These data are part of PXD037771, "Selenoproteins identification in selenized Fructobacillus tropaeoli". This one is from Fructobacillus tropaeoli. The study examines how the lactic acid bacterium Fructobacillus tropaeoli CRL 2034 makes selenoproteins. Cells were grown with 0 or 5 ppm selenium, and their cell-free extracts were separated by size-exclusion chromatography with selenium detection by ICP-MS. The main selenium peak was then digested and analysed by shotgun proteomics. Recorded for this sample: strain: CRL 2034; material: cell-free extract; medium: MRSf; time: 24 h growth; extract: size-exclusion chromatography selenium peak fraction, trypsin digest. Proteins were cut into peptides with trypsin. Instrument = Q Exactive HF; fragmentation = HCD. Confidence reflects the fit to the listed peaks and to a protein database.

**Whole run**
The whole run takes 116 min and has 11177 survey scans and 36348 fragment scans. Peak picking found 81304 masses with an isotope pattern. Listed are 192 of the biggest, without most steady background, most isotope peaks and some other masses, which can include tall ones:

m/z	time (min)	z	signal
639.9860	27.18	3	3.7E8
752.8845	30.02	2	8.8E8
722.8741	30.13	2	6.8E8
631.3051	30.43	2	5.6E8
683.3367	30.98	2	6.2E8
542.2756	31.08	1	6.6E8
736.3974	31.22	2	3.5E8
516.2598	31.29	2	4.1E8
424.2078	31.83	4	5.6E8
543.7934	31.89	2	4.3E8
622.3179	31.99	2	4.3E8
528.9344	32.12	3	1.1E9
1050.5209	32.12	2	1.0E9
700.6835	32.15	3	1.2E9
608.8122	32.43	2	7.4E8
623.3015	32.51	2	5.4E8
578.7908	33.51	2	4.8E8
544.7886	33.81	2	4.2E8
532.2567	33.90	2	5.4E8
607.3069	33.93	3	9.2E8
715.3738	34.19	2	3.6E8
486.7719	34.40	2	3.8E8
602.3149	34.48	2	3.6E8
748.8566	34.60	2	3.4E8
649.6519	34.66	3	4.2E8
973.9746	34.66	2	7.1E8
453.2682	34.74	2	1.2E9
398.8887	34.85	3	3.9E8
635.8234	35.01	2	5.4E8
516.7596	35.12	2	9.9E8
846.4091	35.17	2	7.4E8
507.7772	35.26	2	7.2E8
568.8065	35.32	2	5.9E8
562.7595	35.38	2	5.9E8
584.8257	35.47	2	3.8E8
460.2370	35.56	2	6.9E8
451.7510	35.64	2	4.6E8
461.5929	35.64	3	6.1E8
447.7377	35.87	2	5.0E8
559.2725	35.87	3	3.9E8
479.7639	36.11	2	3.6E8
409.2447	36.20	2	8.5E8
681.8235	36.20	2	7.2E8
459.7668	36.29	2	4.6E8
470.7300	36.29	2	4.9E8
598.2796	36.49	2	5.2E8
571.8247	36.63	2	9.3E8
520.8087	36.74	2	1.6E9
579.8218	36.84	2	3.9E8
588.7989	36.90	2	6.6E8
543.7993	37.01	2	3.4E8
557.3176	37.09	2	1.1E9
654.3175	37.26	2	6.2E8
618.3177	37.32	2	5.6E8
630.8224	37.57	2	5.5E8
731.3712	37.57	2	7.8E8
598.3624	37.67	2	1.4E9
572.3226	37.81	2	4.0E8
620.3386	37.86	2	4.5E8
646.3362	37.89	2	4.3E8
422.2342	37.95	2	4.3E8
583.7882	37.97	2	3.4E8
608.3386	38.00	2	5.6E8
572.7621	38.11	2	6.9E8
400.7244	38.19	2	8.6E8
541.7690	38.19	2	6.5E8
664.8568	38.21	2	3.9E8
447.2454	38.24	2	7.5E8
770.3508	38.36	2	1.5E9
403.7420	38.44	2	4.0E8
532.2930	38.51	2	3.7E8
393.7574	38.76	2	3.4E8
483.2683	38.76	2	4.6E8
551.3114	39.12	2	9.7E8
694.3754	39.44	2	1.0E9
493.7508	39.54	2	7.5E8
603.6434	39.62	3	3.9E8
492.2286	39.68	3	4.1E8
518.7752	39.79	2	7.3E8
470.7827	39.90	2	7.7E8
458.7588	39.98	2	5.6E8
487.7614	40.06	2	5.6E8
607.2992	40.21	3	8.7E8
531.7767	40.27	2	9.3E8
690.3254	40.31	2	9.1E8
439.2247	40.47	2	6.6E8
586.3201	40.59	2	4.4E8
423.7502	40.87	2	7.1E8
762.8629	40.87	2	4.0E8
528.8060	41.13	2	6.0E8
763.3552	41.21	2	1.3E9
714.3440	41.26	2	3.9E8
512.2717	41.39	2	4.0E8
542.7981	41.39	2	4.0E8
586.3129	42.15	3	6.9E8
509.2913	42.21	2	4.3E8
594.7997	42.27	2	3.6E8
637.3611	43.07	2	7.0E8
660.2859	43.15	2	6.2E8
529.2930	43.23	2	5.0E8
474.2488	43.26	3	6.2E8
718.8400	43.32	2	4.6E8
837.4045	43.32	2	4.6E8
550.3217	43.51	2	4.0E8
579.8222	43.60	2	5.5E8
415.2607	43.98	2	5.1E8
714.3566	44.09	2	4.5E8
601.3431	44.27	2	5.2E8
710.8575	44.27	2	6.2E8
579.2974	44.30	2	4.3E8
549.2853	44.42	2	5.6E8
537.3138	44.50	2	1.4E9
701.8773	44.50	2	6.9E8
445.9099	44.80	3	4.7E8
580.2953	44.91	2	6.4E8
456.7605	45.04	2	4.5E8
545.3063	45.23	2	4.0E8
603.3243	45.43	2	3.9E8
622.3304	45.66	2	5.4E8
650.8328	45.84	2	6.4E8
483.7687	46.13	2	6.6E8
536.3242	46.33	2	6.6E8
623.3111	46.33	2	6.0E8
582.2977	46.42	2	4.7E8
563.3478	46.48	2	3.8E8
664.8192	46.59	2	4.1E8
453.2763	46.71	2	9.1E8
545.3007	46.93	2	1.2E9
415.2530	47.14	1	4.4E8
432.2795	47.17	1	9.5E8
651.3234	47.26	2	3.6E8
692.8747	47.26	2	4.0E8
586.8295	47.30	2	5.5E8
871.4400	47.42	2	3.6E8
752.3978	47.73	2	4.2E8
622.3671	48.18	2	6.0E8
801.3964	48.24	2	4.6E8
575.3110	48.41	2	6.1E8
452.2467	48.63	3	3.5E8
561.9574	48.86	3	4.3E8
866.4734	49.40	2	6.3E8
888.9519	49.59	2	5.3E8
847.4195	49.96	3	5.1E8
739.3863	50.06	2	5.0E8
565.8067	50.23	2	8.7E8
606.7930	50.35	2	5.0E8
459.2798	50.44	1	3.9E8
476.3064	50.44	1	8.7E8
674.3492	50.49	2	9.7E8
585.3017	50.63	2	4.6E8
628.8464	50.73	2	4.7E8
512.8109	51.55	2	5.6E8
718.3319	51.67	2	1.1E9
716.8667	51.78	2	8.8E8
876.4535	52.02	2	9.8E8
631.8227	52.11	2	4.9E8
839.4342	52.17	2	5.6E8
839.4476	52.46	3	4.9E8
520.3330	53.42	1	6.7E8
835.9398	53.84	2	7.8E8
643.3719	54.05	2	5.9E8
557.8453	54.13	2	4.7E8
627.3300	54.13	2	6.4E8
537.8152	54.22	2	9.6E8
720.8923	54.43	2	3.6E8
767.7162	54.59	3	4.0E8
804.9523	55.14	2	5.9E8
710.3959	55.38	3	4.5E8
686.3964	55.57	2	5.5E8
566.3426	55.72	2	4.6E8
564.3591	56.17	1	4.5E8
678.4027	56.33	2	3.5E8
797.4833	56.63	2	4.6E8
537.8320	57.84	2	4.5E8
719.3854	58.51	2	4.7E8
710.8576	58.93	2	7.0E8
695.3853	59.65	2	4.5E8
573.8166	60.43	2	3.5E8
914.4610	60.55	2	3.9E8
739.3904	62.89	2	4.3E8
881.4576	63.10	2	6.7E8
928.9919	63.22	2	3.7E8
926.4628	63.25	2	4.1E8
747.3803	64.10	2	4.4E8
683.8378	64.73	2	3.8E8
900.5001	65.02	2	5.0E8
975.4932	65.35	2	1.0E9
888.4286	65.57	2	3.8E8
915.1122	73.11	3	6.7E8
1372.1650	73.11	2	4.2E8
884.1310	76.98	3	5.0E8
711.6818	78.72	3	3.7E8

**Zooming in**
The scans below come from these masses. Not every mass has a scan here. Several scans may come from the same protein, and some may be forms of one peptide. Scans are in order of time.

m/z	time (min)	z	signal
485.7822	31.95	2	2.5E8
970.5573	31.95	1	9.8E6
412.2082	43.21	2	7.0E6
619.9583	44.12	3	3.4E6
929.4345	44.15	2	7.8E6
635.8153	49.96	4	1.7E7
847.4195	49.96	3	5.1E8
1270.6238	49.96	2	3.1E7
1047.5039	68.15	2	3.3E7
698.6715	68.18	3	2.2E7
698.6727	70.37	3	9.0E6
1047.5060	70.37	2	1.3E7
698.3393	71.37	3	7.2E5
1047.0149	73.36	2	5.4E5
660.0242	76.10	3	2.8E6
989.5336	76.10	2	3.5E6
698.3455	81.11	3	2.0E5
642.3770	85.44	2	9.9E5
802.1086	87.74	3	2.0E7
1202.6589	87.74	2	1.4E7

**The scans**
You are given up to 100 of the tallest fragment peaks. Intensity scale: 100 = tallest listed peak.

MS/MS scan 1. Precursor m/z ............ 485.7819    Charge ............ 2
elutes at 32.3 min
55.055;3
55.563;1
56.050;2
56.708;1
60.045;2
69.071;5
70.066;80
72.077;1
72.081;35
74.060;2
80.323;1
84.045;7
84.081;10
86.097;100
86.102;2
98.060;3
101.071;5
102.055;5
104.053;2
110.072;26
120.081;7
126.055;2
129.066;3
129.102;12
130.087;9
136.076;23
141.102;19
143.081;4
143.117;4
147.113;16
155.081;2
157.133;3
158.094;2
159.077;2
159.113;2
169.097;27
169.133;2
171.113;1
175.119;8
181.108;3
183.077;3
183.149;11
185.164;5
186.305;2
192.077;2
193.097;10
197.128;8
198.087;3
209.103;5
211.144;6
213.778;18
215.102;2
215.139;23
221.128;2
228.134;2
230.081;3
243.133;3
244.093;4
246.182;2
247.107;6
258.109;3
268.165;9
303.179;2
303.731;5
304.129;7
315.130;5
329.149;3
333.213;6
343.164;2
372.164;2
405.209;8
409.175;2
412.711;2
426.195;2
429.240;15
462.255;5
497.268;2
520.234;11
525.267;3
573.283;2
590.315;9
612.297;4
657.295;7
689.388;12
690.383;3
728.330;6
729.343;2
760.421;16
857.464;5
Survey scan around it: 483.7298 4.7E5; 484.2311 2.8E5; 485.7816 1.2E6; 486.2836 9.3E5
Peptide matches: {"IPAVQESVK": "high"}
From: Chaperone protein DnaK (dnaK, A0ABN9YJH5)
Assignments:
  60.045 Imm-S
  70.066 Imm-P
  72.081 Imm-V
  84.045 Imm-E-H2O
  84.081 Imm-K-NH3
  86.097 Imm-L/I
  101.071 Imm-Q
  102.055 Imm-E
  129.102 y1-H2O
  130.087 y1-NH3
  141.102 int(PA-CO)
  143.117 int(AV-CO)
  147.113 y1
  169.097 int(PA)
  171.113 int(AV)
  183.149 a2
  211.144 b2
  228.134 int(VQ)
  246.182 y2
  258.109 int(QE)
  268.165 int(PAV)
  333.213 y3
  429.240 y8^2
  462.255 y4
  525.267 int(PAVQE)
  573.283 y5-NH3
  590.315 y5
  612.297 int(PAVQES)
  689.388 y6
  760.421 y7
  857.464 y8

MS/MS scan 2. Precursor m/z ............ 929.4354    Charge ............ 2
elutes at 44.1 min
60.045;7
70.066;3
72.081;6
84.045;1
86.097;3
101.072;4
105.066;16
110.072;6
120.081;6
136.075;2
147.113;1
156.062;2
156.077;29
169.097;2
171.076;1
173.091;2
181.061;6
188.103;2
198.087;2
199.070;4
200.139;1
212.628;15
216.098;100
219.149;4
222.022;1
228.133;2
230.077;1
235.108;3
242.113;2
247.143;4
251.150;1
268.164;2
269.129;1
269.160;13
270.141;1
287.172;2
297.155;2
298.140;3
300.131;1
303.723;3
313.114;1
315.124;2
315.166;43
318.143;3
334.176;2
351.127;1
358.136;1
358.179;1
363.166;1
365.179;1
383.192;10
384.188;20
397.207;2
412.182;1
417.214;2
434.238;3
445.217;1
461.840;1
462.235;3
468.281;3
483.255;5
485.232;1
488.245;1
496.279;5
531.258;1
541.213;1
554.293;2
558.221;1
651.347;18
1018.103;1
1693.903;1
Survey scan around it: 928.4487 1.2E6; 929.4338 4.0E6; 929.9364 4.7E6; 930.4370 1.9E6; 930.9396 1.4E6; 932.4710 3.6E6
Peptide matches: {"SQVFSTAEDNQPAVDIH": "high"}
From: Chaperone protein DnaK (dnaK, A0ABN9YJH5)
Assignments:
  60.045 a1
  70.066 Imm-P
  72.081 Imm-V
  84.045 Imm-E-H2O
  86.097 Imm-L/I
  101.072 Imm-Q
  110.072 Imm-H
  120.081 Imm-F
  156.077 y1
  169.097 int(PA)
  173.091 int(TA)
  188.103 a2
  198.087 b2-H2O
  199.070 b2-NH3
  200.139 int(QV-CO)
  216.098 b2
  219.149 int(VF-CO)
  228.133 int(QV)
  230.077 int(DN)
  235.108 int(FS)
  247.143 int(VF)
  251.150 y2-H2O
  268.164 int(PAV)
  269.160 y2
  287.172 a3
  297.155 b3-H2O
  298.140 b3-NH3
  315.166 b3
  334.176 int(VFS)
  358.136 int(DNQ)
  383.192 int(PAVD)
  384.188 y3
  434.238 a4
  462.235 b4
  483.255 y4
  496.279 int(PAVDI)
  531.258 b5-H2O
  554.293 y5
  651.347 y6

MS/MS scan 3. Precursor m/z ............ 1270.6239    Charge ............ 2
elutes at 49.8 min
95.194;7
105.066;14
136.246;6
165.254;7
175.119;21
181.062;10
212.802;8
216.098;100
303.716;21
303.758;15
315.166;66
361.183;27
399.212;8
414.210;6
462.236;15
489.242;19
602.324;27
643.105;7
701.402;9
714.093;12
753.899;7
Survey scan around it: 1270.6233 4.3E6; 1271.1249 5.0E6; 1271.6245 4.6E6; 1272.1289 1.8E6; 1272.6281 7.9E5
Against scan 2, the neutral mass is about 682.38 Da heavier. Shared peaks include that scan's b2, b3 and b4.
Peptide matches: {"SQVFSTAEDNQPAVDIHVLQGER": "fairly high"}
From: Chaperone protein DnaK (dnaK, A0ABN9YJH5)
Assignments:
  175.119 y1
  216.098 b2
  315.166 b3
  361.183 y3
  462.236 b4
  489.242 y4
  602.324 y5
  701.402 y6

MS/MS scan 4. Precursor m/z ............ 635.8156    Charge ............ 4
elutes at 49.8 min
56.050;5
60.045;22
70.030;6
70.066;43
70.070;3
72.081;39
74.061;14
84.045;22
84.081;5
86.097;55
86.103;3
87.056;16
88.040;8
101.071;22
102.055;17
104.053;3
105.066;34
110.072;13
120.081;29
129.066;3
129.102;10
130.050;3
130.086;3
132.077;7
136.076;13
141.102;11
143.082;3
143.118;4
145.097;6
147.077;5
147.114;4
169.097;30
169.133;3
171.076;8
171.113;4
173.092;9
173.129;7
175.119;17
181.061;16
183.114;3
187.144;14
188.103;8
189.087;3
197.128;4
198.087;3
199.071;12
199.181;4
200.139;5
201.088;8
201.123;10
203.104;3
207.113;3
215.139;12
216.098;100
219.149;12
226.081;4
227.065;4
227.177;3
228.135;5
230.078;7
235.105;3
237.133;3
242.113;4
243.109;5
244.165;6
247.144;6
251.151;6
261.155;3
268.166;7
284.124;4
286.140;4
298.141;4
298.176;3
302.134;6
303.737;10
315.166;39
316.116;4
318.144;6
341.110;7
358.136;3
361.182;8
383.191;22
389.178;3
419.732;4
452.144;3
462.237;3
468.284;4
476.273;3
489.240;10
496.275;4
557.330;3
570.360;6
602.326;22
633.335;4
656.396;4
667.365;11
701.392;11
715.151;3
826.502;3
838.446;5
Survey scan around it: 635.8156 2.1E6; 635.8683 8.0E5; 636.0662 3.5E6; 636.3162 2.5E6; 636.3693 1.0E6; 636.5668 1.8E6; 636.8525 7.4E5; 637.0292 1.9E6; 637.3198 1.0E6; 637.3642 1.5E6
Same neutral mass as scan 3, at another charge and at about the same time. Recurring here: that scan's b2, b3, b4, y1, y3, y4, y5 and y6.
Peptide matches: {"SQVFSTAEDNQPAVDIHVLQGER": "high"}
From: Chaperone protein DnaK (dnaK, A0ABN9YJH5)
Assignments:
  60.045 a1
  70.066 Imm-P
  72.081 Imm-V
  74.061 Imm-T
  84.045 Imm-E-H2O
  86.097 Imm-L/I
  87.056 Imm-N
  88.040 Imm-D
  101.071 Imm-Q
  102.055 Imm-E
  110.072 Imm-H
  120.081 Imm-F
  141.102 int(PA-CO)
  143.118 int(AV-CO)
  145.097 int(TA-CO)
  169.097 int(PA)
  171.076 int(ST-H2O)
  171.113 int(AV)
  173.092 int(TA)
  175.119 y1
  188.103 a2
  189.087 int(ST)
  198.087 b2-H2O
  199.071 b2-NH3
  200.139 int(QV-CO)
  201.088 int(AE)
  207.113 int(FS-CO)
  216.098 b2
  219.149 int(VF-CO)
  228.135 int(QV)
  230.078 int(DN)
  235.105 int(FS)
  237.133 int(HV)
  243.109 int(NQ)
  247.144 int(VF)
  251.151 int(IH)
  268.166 int(PAV)
  284.124 int(TAE-H2O)
  286.140 int(AVD)
  298.141 b3-NH3
  302.134 int(TAE)
  315.166 b3
  316.116 int(AED)
  358.136 int(DNQ)
  361.182 y3
  383.191 int(PAVD)
  419.732 y7^2
  462.237 b4
  476.273 y8^2
  489.240 y4
  496.275 int(PAVDI)
  602.326 y5
  633.335 int(PAVDIH)
  667.365 y12^2
  701.392 y6
  838.446 y7

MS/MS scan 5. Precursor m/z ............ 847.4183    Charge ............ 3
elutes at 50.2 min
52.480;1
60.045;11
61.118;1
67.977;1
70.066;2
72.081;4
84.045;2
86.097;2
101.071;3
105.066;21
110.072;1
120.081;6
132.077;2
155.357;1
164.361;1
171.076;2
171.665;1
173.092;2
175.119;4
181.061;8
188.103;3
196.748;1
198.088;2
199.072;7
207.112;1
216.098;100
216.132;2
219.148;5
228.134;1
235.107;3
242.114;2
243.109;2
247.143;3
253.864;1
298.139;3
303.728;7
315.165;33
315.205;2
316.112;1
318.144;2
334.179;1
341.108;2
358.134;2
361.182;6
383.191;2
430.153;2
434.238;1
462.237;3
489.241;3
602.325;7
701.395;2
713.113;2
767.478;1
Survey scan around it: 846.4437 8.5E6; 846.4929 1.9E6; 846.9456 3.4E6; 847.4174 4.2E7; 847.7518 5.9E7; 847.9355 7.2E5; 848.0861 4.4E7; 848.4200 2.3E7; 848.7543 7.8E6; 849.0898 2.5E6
Same neutral mass as scan 3, at another charge and at about the same time. Shared peaks include that scan's b2, b3, b4, y1, y3, y4, y5 and y6.
Peptide matches: {"SQVFSTAEDNQPAVDIHVLQGER": "fairly high"}
From: Chaperone protein DnaK (dnaK, A0ABN9YJH5)
Assignments:
  60.045 a1
  70.066 Imm-P
  72.081 Imm-V
  84.045 Imm-E-H2O
  86.097 Imm-L/I
  101.071 Imm-Q
  110.072 Imm-H
  120.081 Imm-F
  173.092 int(TA)
  175.119 y1
  188.103 a2
  198.088 b2-H2O
  199.072 b2-NH3
  207.112 int(FS-CO)
  216.098 b2
  219.148 int(VF-CO)
  228.134 int(QV)
  235.107 int(FS)
  243.109 int(NQ)
  247.143 int(VF)
  298.139 b3-NH3
  315.165 b3
  316.112 int(AED)
  358.134 int(DNQ)
  361.182 y3
  383.191 int(PAVD)
  430.153 int(AEDN)
  434.238 a4
  462.237 b4
  489.241 y4
  602.325 y5
  701.395 y6

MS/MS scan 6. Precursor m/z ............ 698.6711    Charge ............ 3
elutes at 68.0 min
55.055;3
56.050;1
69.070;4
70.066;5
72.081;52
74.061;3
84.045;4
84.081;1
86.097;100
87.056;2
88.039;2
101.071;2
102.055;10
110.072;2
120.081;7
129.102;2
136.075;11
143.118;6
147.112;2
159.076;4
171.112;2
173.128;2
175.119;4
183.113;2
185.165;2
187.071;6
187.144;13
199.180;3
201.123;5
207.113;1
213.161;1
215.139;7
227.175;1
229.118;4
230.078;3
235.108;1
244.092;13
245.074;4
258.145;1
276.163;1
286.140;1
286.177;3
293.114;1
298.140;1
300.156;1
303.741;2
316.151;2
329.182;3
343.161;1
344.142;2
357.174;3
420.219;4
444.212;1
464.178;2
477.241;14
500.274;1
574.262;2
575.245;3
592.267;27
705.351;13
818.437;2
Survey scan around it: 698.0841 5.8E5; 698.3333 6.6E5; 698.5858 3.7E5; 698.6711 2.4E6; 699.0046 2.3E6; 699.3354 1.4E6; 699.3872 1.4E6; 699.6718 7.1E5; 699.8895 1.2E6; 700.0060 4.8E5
Peptide matches: {"DAGLSFNDIDEVILN(+0.98)GGSTR": "high"}
From: Chaperone protein DnaK (dnaK, A0ABN9YJH5)
Assignments:
  72.081 Imm-V
  74.061 Imm-T
  84.045 Imm-E-H2O
  86.097 Imm-L/I
  87.056 Imm-N
  88.039 a1
  102.055 Imm-E
  120.081 Imm-F
  143.118 int(GL-CO)
  159.076 a2
  171.112 int(GL)
  173.128 int(LS-CO)
  175.119 y1
  183.113 int(LS-H2O)
  185.165 int(VI-CO)
  187.071 b2
  199.180 int(IL-CO)
  201.123 int(LS)
  207.113 int(SF-CO)
  213.161 int(VI)
  227.175 int(IL)
  229.118 int(DI)
  230.078 int(ND)
  235.108 int(SF)
  244.092 b3
  245.074 int(DE)
  258.145 int(GLS)
  276.163 y2
  286.140 int(LN(+0.98)G)
  329.182 a4
  343.161 int(NDI)
  344.142 int(DID)
  357.174 b4
  420.219 y4
  444.212 b5
  464.178 int(SFND)
  477.241 y5
  574.262 y6-H2O
  575.245 y6-NH3
  592.267 y6
  705.351 y7
  818.437 y8

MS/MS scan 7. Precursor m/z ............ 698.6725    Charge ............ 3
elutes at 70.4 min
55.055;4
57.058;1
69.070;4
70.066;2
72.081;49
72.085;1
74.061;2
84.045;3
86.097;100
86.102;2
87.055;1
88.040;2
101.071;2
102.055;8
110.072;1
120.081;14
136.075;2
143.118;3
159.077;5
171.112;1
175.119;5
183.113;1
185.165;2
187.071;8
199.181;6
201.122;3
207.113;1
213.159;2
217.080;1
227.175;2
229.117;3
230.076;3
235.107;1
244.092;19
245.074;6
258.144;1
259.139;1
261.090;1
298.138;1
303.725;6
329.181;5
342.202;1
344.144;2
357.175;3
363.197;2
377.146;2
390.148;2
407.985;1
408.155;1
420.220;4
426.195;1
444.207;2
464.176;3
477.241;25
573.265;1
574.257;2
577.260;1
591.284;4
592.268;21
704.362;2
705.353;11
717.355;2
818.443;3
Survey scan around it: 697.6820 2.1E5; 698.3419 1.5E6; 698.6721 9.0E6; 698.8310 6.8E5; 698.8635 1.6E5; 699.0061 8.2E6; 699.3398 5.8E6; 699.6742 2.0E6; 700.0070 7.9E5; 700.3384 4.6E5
Same precursor as scan 6, but 2 min later. The peaks in common include that scan's b4, b5, y1, y4, y5, y6, y7 and y8.
Peptide matches: {"DAGLSFNDIDEVILN(+0.98)GGSTR": "high"}
From: Chaperone protein DnaK (dnaK, A0ABN9YJH5)
Assignments:
  72.081 Imm-V
  74.061 Imm-T
  84.045 Imm-E-H2O
  86.097 Imm-L/I
  87.055 Imm-N
  88.040 a1
  102.055 Imm-E
  120.081 Imm-F
  143.118 int(GL-CO)
  159.077 a2
  171.112 int(GL)
  175.119 y1
  183.113 int(LS-H2O)
  185.165 int(VI-CO)
  187.071 b2
  199.181 int(IL-CO)
  201.122 int(LS)
  207.113 int(SF-CO)
  213.159 int(VI)
  217.080 int(DE-CO)
  227.175 int(IL)
  229.117 int(DI)
  230.076 int(ND)
  235.107 int(SF)
  244.092 b3
  245.074 int(DE)
  258.144 int(GLS)
  259.139 y2-NH3
  329.181 a4
  342.202 int(EVI)
  344.144 int(DID)
  357.175 b4
  363.197 y3
  377.146 int(FND)
  420.220 y4
  426.195 b5-H2O
  444.207 b5
  464.176 int(SFND)
  477.241 y5
  573.265 b6-H2O
  574.257 y6-H2O
  592.268 y6
  705.353 y7
  818.443 y8

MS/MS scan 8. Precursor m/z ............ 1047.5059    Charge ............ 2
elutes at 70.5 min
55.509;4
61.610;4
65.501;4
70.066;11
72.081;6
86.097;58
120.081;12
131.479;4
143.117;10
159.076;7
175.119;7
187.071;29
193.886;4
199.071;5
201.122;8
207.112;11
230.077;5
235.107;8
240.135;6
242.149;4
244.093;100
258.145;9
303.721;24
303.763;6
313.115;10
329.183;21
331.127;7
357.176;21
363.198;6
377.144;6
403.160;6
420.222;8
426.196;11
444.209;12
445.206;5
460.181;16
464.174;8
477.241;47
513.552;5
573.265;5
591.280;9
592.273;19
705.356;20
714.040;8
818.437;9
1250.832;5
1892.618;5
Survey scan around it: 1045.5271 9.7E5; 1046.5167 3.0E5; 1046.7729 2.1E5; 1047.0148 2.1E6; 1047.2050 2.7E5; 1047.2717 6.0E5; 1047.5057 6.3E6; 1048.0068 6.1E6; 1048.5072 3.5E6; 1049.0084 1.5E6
Same neutral mass as scan 7, at another charge and at about the same time. The peaks in common include that scan's b5, y1, y3, y4, y5, y6, y7 and y8.
Peptide matches: {"DAGLSFNDIDEVILN(+0.98)GGSTR": "high"}
From: Chaperone protein DnaK (dnaK, A0ABN9YJH5)
Assignments:
  72.081 Imm-V
  86.097 Imm-L/I
  120.081 Imm-F
  159.076 a2
  175.119 y1
  187.071 b2
  201.122 int(LS)
  207.112 int(SF-CO)
  230.077 int(ND)
  235.107 int(SF)
  240.135 int(GLS-H2O)
  242.149 int(AGL)
  244.093 b3
  258.145 int(GLS)
  329.183 a4
  357.176 b4
  363.198 y3
  377.144 int(FND)
  420.222 y4
  426.196 b5-H2O
  444.209 b5
  477.241 y5
  573.265 b6-H2O
  591.280 b6
  592.273 y6
  705.356 y7
  818.437 y8

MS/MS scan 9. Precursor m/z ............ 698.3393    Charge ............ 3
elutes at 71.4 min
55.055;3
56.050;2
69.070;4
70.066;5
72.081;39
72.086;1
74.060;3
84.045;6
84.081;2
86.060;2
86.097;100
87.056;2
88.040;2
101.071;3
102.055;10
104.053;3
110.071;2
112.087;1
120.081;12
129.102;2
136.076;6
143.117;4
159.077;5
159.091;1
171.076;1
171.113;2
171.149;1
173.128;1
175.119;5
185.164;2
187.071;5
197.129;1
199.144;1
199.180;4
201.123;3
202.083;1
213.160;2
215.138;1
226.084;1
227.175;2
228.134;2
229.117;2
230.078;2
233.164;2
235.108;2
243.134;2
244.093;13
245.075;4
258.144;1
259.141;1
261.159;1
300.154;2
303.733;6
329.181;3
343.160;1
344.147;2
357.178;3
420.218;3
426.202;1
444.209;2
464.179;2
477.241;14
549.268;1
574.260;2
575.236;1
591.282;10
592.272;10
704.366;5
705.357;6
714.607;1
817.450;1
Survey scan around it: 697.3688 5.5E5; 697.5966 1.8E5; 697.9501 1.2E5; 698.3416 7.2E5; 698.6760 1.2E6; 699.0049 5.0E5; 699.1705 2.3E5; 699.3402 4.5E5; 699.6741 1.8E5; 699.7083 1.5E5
Against scan 6, this peptide measures about 1.00 Da lighter. Recurring here: scan 6's b2, b3, b4, b5, y1, y4 and y5. Shifted by that mass: scan 6's y7 to 704.366, y8 to 817.450.
Peptide matches: {"DAGLSFNDIDEVILNGGSTR": "fairly high"}
From: Chaperone protein DnaK (dnaK, A0ABN9YJH5)
Assignments:
  72.081 Imm-V
  74.060 Imm-T
  84.045 Imm-E-H2O
  86.097 Imm-L/I
  87.056 Imm-N
  88.040 a1
  102.055 Imm-E
  112.087 Imm-R-NH3
  120.081 Imm-F
  143.117 int(GL-CO)
  159.077 a2
  171.113 int(GL)
  173.128 int(LS-CO)
  175.119 y1
  185.164 int(VI-CO)
  187.071 b2
  199.180 int(IL-CO)
  201.123 int(LS)
  202.083 int(GGS)
  213.160 int(VI)
  226.084 b3-H2O
  227.175 int(IL)
  228.134 int(LN)
  229.117 int(DI)
  230.078 int(ND)
  235.108 int(SF)
  244.093 b3
  245.075 int(DE)
  258.144 int(GLS)
  259.141 y2-NH3
  329.181 a4
  343.160 int(NDI)
  344.147 int(DID)
  357.178 b4
  420.218 y4
  426.202 b5-H2O
  444.209 b5
  464.179 int(SFND)
  477.241 y5
  574.260 y6-NH3
  591.282 b6
  704.366 y7
  817.450 y8

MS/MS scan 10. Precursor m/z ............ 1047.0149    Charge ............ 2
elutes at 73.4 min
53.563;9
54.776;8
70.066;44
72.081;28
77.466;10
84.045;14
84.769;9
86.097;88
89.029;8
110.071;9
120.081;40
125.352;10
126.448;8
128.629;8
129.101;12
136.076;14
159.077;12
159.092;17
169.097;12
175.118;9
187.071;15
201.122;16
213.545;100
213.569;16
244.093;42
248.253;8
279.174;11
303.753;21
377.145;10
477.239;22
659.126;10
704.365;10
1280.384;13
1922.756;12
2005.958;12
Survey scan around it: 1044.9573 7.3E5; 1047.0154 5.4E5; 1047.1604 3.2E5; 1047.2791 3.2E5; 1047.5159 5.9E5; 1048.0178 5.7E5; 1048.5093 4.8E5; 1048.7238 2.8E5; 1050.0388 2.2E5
Same neutral mass as scan 9, at another charge, but 2 min later. The peaks in common include scan 9's b2, b3, y1, y5 and y7.
Peptide matches: {"DAGLSFNDIDEVILNGGSTR": "fairly high"}
From: Chaperone protein DnaK (dnaK, A0ABN9YJH5)
Assignments:
  72.081 Imm-V
  84.045 Imm-E-H2O
  86.097 Imm-L/I
  120.081 Imm-F
  159.077 a2
  175.118 y1
  187.071 b2
  244.093 b3
  377.145 int(FND)
  477.239 y5
  704.365 y7

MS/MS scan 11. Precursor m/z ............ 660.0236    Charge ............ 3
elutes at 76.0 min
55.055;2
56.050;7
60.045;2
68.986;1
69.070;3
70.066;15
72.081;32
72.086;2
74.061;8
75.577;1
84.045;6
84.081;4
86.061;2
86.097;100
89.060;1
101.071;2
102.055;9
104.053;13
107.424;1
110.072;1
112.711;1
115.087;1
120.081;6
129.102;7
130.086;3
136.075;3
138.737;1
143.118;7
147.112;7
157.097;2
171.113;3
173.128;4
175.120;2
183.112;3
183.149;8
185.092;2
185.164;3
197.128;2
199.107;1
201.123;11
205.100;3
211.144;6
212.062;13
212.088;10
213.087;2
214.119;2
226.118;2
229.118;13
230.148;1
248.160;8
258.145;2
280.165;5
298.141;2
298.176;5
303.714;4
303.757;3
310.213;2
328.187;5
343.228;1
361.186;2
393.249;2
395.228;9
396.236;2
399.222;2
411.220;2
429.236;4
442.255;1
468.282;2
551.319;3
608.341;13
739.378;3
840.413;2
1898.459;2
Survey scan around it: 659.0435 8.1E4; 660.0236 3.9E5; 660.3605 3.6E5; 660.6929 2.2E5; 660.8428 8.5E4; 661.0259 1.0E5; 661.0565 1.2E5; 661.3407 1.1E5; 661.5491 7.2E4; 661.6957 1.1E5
Peptide matches: {"LDVTPLSLGIETMGGVFTK": "high"}
From: Chaperone protein DnaK (dnaK, A0ABN9YJH5)
Assignments:
  60.045 Imm-S
  70.066 Imm-P
  72.081 Imm-V
  74.061 y1^2
  84.045 Imm-E-H2O
  84.081 Imm-K-NH3
  86.097 Imm-L/I
  102.055 Imm-E
  104.053 Imm-M
  120.081 Imm-F
  129.102 y1-H2O
  130.086 y1-NH3
  143.118 int(LG-CO)
  147.112 y1
  157.097 int(GV)
  171.113 int(LG)
  183.149 int(PL-CO)
  199.107 int(TP)
  201.123 a2
  211.144 int(PL)
  214.119 int(GGV)
  229.118 b2
  230.148 y2-H2O
  248.160 y2
  258.145 int(SLG)
  280.165 int(VTP-H2O)
  298.176 int(VTP)
  328.187 b3
  361.186 y7-H2O^2
  395.228 y3
  399.222 int(TPLS)
  411.220 b4-H2O
  429.236 b4
  468.282 int(PLSLG)
  551.319 y5
  608.341 y6
  739.378 y7

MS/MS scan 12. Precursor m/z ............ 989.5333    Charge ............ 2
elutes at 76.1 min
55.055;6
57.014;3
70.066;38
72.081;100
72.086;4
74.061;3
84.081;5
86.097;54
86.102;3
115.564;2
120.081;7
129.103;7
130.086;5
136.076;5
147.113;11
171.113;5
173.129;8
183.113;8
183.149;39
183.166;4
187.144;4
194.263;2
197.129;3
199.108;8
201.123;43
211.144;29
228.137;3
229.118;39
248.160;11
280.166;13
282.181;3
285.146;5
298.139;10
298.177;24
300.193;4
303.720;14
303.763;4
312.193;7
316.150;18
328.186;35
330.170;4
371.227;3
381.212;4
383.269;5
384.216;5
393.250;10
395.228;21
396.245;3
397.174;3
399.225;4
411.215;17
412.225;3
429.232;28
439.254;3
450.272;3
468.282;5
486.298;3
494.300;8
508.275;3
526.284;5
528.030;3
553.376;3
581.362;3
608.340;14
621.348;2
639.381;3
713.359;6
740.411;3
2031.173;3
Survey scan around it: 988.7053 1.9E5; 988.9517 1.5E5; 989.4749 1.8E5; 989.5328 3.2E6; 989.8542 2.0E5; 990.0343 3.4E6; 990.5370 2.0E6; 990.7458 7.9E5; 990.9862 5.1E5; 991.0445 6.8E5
The same neutral mass as scan 11, in a different charge state and at about the same time. Shared peaks include scan 11's b2, b3, b4, y1, y2, y3 and y6.
Peptide matches: {"LDVTPLSLGIETMGGVFTK": "high"}
From: Chaperone protein DnaK (dnaK, A0ABN9YJH5)
Assignments:
  70.066 Imm-P
  72.081 Imm-V
  74.061 Imm-T
  84.081 Imm-K-NH3
  86.097 Imm-L/I
  120.081 Imm-F
  129.103 y1-H2O
  130.086 y1-NH3
  147.113 y1
  171.113 int(LG)
  183.149 int(PL-CO)
  199.108 int(TP)
  201.123 a2
  211.144 int(PL)
  229.118 b2
  248.160 y2
  280.166 int(VTP-H2O)
  298.139 int(DVT-H2O)
  298.177 int(VTP)
  300.193 a3
  312.193 int(TPL)
  316.150 int(DVT)
  328.186 b3
  371.227 int(LSLG)
  395.228 y3
  399.225 int(TPLS)
  429.232 b4
  468.282 int(PLSLG)
  494.300 y4
  508.275 b5-H2O
  526.284 b5
  581.362 int(PLSLGI)
  608.340 y6

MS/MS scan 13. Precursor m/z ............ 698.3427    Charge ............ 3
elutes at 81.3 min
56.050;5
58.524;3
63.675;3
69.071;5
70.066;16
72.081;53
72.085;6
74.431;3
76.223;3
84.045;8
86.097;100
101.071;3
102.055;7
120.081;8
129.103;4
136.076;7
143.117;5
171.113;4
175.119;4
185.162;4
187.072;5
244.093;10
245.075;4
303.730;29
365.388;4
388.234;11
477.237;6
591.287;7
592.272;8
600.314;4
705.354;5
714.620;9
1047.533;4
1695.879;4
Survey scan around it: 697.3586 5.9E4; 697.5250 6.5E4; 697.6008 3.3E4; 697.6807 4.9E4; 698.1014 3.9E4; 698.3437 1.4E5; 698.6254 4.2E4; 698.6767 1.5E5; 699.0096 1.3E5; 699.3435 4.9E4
The same neutral mass as scan 10, at another charge, but 8 min later. Shared peaks include that scan's b2, b3, y1 and y5.
Peptide matches: {"DAGLSFNDIDEVILNGGSTR": "fairly high"}
From: Chaperone protein DnaK (dnaK, A0ABN9YJH5)
Assignments:
  72.081 Imm-V
  84.045 Imm-E-H2O
  86.097 Imm-L/I
  102.055 Imm-E
  120.081 Imm-F
  143.117 int(GL-CO)
  171.113 int(GL)
  175.119 y1
  187.072 b2
  244.093 b3
  245.075 int(DE)
  477.237 y5
  591.287 b6

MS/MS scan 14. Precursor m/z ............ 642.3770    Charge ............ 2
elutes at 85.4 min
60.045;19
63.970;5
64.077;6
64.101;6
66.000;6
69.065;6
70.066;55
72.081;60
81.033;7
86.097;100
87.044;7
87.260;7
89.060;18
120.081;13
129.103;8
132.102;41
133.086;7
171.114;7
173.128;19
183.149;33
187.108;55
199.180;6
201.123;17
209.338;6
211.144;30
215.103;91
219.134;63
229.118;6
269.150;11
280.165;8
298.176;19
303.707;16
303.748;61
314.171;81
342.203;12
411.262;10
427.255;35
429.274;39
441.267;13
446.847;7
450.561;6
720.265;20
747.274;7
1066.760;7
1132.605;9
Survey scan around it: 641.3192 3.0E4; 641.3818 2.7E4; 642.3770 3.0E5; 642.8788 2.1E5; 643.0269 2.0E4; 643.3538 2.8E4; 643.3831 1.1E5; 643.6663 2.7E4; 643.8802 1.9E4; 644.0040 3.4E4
Peptide matches: {"DVVLLDVTPLSL": "high"}
From: Chaperone protein DnaK (dnaK, A0ABN9YJH5)
Assignments:
  60.045 Imm-S
  70.066 Imm-P
  72.081 Imm-V
  86.097 Imm-L/I
  132.102 y1
  183.149 int(PL-CO)
  187.108 a2
  201.123 y2-H2O
  211.144 int(PL)
  215.103 b2
  219.134 y2
  229.118 int(LD)
  280.165 int(VTP-H2O)
  298.176 int(VTP)
  314.171 b3
  342.203 int(LLD)
  411.262 y4-H2O
  427.255 b4
  429.274 y4
  441.267 int(VLLD)

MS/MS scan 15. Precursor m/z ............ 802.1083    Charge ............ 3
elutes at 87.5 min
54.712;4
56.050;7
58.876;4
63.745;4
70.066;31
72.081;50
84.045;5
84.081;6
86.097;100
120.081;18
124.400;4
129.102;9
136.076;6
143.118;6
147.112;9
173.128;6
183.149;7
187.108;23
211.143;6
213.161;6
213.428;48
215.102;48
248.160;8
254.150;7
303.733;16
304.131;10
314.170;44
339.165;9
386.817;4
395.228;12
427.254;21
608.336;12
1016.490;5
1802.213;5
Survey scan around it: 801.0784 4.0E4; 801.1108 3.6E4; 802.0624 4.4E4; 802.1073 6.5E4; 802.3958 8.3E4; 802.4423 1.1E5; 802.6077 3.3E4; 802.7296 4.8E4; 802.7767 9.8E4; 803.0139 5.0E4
Compared with scan 12, the neutral mass is about 426.25 Da heavier. Recurring here: that scan's y1, y2, y3 and y6.
Peptide matches: {"DVVLLDVTPLSLGIETMGGVFTK": "fairly high"}
From: Chaperone protein DnaK (dnaK, A0ABN9YJH5)
Assignments:
  70.066 Imm-P
  72.081 Imm-V
  84.045 Imm-E-H2O
  84.081 Imm-K-NH3
  86.097 Imm-L/I
  120.081 Imm-F
  129.102 y1-H2O
  147.112 y1
  183.149 int(PL-CO)
  187.108 a2
  211.143 int(PL)
  213.161 int(VL)
  215.102 b2
  248.160 y2
  314.170 b3
  395.228 y3
  427.254 b4
  608.336 y6

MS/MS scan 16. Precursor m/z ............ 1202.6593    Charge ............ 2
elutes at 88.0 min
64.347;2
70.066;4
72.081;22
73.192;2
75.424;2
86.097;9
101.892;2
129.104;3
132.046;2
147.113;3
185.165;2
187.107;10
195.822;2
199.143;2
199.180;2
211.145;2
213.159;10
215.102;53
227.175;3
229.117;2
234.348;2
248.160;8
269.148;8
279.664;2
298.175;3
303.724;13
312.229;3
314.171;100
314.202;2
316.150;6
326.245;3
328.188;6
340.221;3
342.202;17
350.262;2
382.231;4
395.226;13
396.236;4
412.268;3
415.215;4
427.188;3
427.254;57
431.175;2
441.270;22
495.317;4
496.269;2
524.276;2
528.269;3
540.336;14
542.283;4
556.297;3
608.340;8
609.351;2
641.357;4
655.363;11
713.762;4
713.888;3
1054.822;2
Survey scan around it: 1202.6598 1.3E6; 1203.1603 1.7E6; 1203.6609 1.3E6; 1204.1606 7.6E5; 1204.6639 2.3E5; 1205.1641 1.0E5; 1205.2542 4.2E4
The same neutral mass as scan 15, at another charge and at about the same time. The peaks in common include that scan's b2, b3, b4, y1, y2, y3 and y6.
Peptide matches: {"DVVLLDVTPLSLGIETMGGVFTK": "fairly high"}
From: Chaperone protein DnaK (dnaK, A0ABN9YJH5)
Assignments:
  70.066 Imm-P
  72.081 Imm-V
  86.097 Imm-L/I
  129.104 y1-H2O
  147.113 y1
  185.165 int(VL-CO)
  187.107 a2
  199.143 int(VV)
  199.180 int(LL-CO)
  211.145 int(PL)
  213.159 int(VL)
  215.102 b2
  227.175 int(LL)
  229.117 int(LD)
  248.160 y2
  298.175 int(VTP)
  312.229 int(VVL)
  314.171 b3
  316.150 int(DVT)
  326.245 int(VLL)
  328.188 int(LDV)
  342.202 int(LLD)
  395.226 y3
  427.254 b4
  441.270 int(VLLD)
  540.336 b5
  608.340 y6
  655.363 b6

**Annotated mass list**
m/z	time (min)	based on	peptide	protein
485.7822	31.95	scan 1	IPAVQESVK	dnaK
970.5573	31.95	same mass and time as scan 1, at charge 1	IPAVQESVK	dnaK
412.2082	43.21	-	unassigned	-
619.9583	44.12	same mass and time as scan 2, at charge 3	SQVFSTAEDNQPAVDIH	dnaK
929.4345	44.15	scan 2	SQVFSTAEDNQPAVDIH	dnaK
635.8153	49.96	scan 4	SQVFSTAEDNQPAVDIHVLQGER	dnaK
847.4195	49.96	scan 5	SQVFSTAEDNQPAVDIHVLQGER	dnaK
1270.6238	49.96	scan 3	SQVFSTAEDNQPAVDIHVLQGER	dnaK
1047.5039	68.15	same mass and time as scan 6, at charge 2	DAGLSFNDIDEVILN(+0.98)GGSTR	dnaK
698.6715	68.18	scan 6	DAGLSFNDIDEVILN(+0.98)GGSTR	dnaK
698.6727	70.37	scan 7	DAGLSFNDIDEVILN(+0.98)GGSTR	dnaK
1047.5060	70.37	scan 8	DAGLSFNDIDEVILN(+0.98)GGSTR	dnaK
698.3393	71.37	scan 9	DAGLSFNDIDEVILNGGSTR	dnaK
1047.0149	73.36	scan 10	DAGLSFNDIDEVILNGGSTR	dnaK
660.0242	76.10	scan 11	LDVTPLSLGIETMGGVFTK	dnaK
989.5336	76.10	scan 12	LDVTPLSLGIETMGGVFTK	dnaK
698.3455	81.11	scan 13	DAGLSFNDIDEVILNGGSTR	dnaK
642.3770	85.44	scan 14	DVVLLDVTPLSL	dnaK
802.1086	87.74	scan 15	DVVLLDVTPLSLGIETMGGVFTK	dnaK
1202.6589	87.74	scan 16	DVVLLDVTPLSLGIETMGGVFTK	dnaK

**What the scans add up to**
- Scans 1, 2, 3, 4, 5, 6, 7, 8, 9, 10, 11, 12, 13, 14, 15 and 16: 7 peptides of Chaperone protein DnaK (dnaK, A0ABN9YJH5). These scans cover residues 297-325, 359-381 and 394-416 of its 615 residues.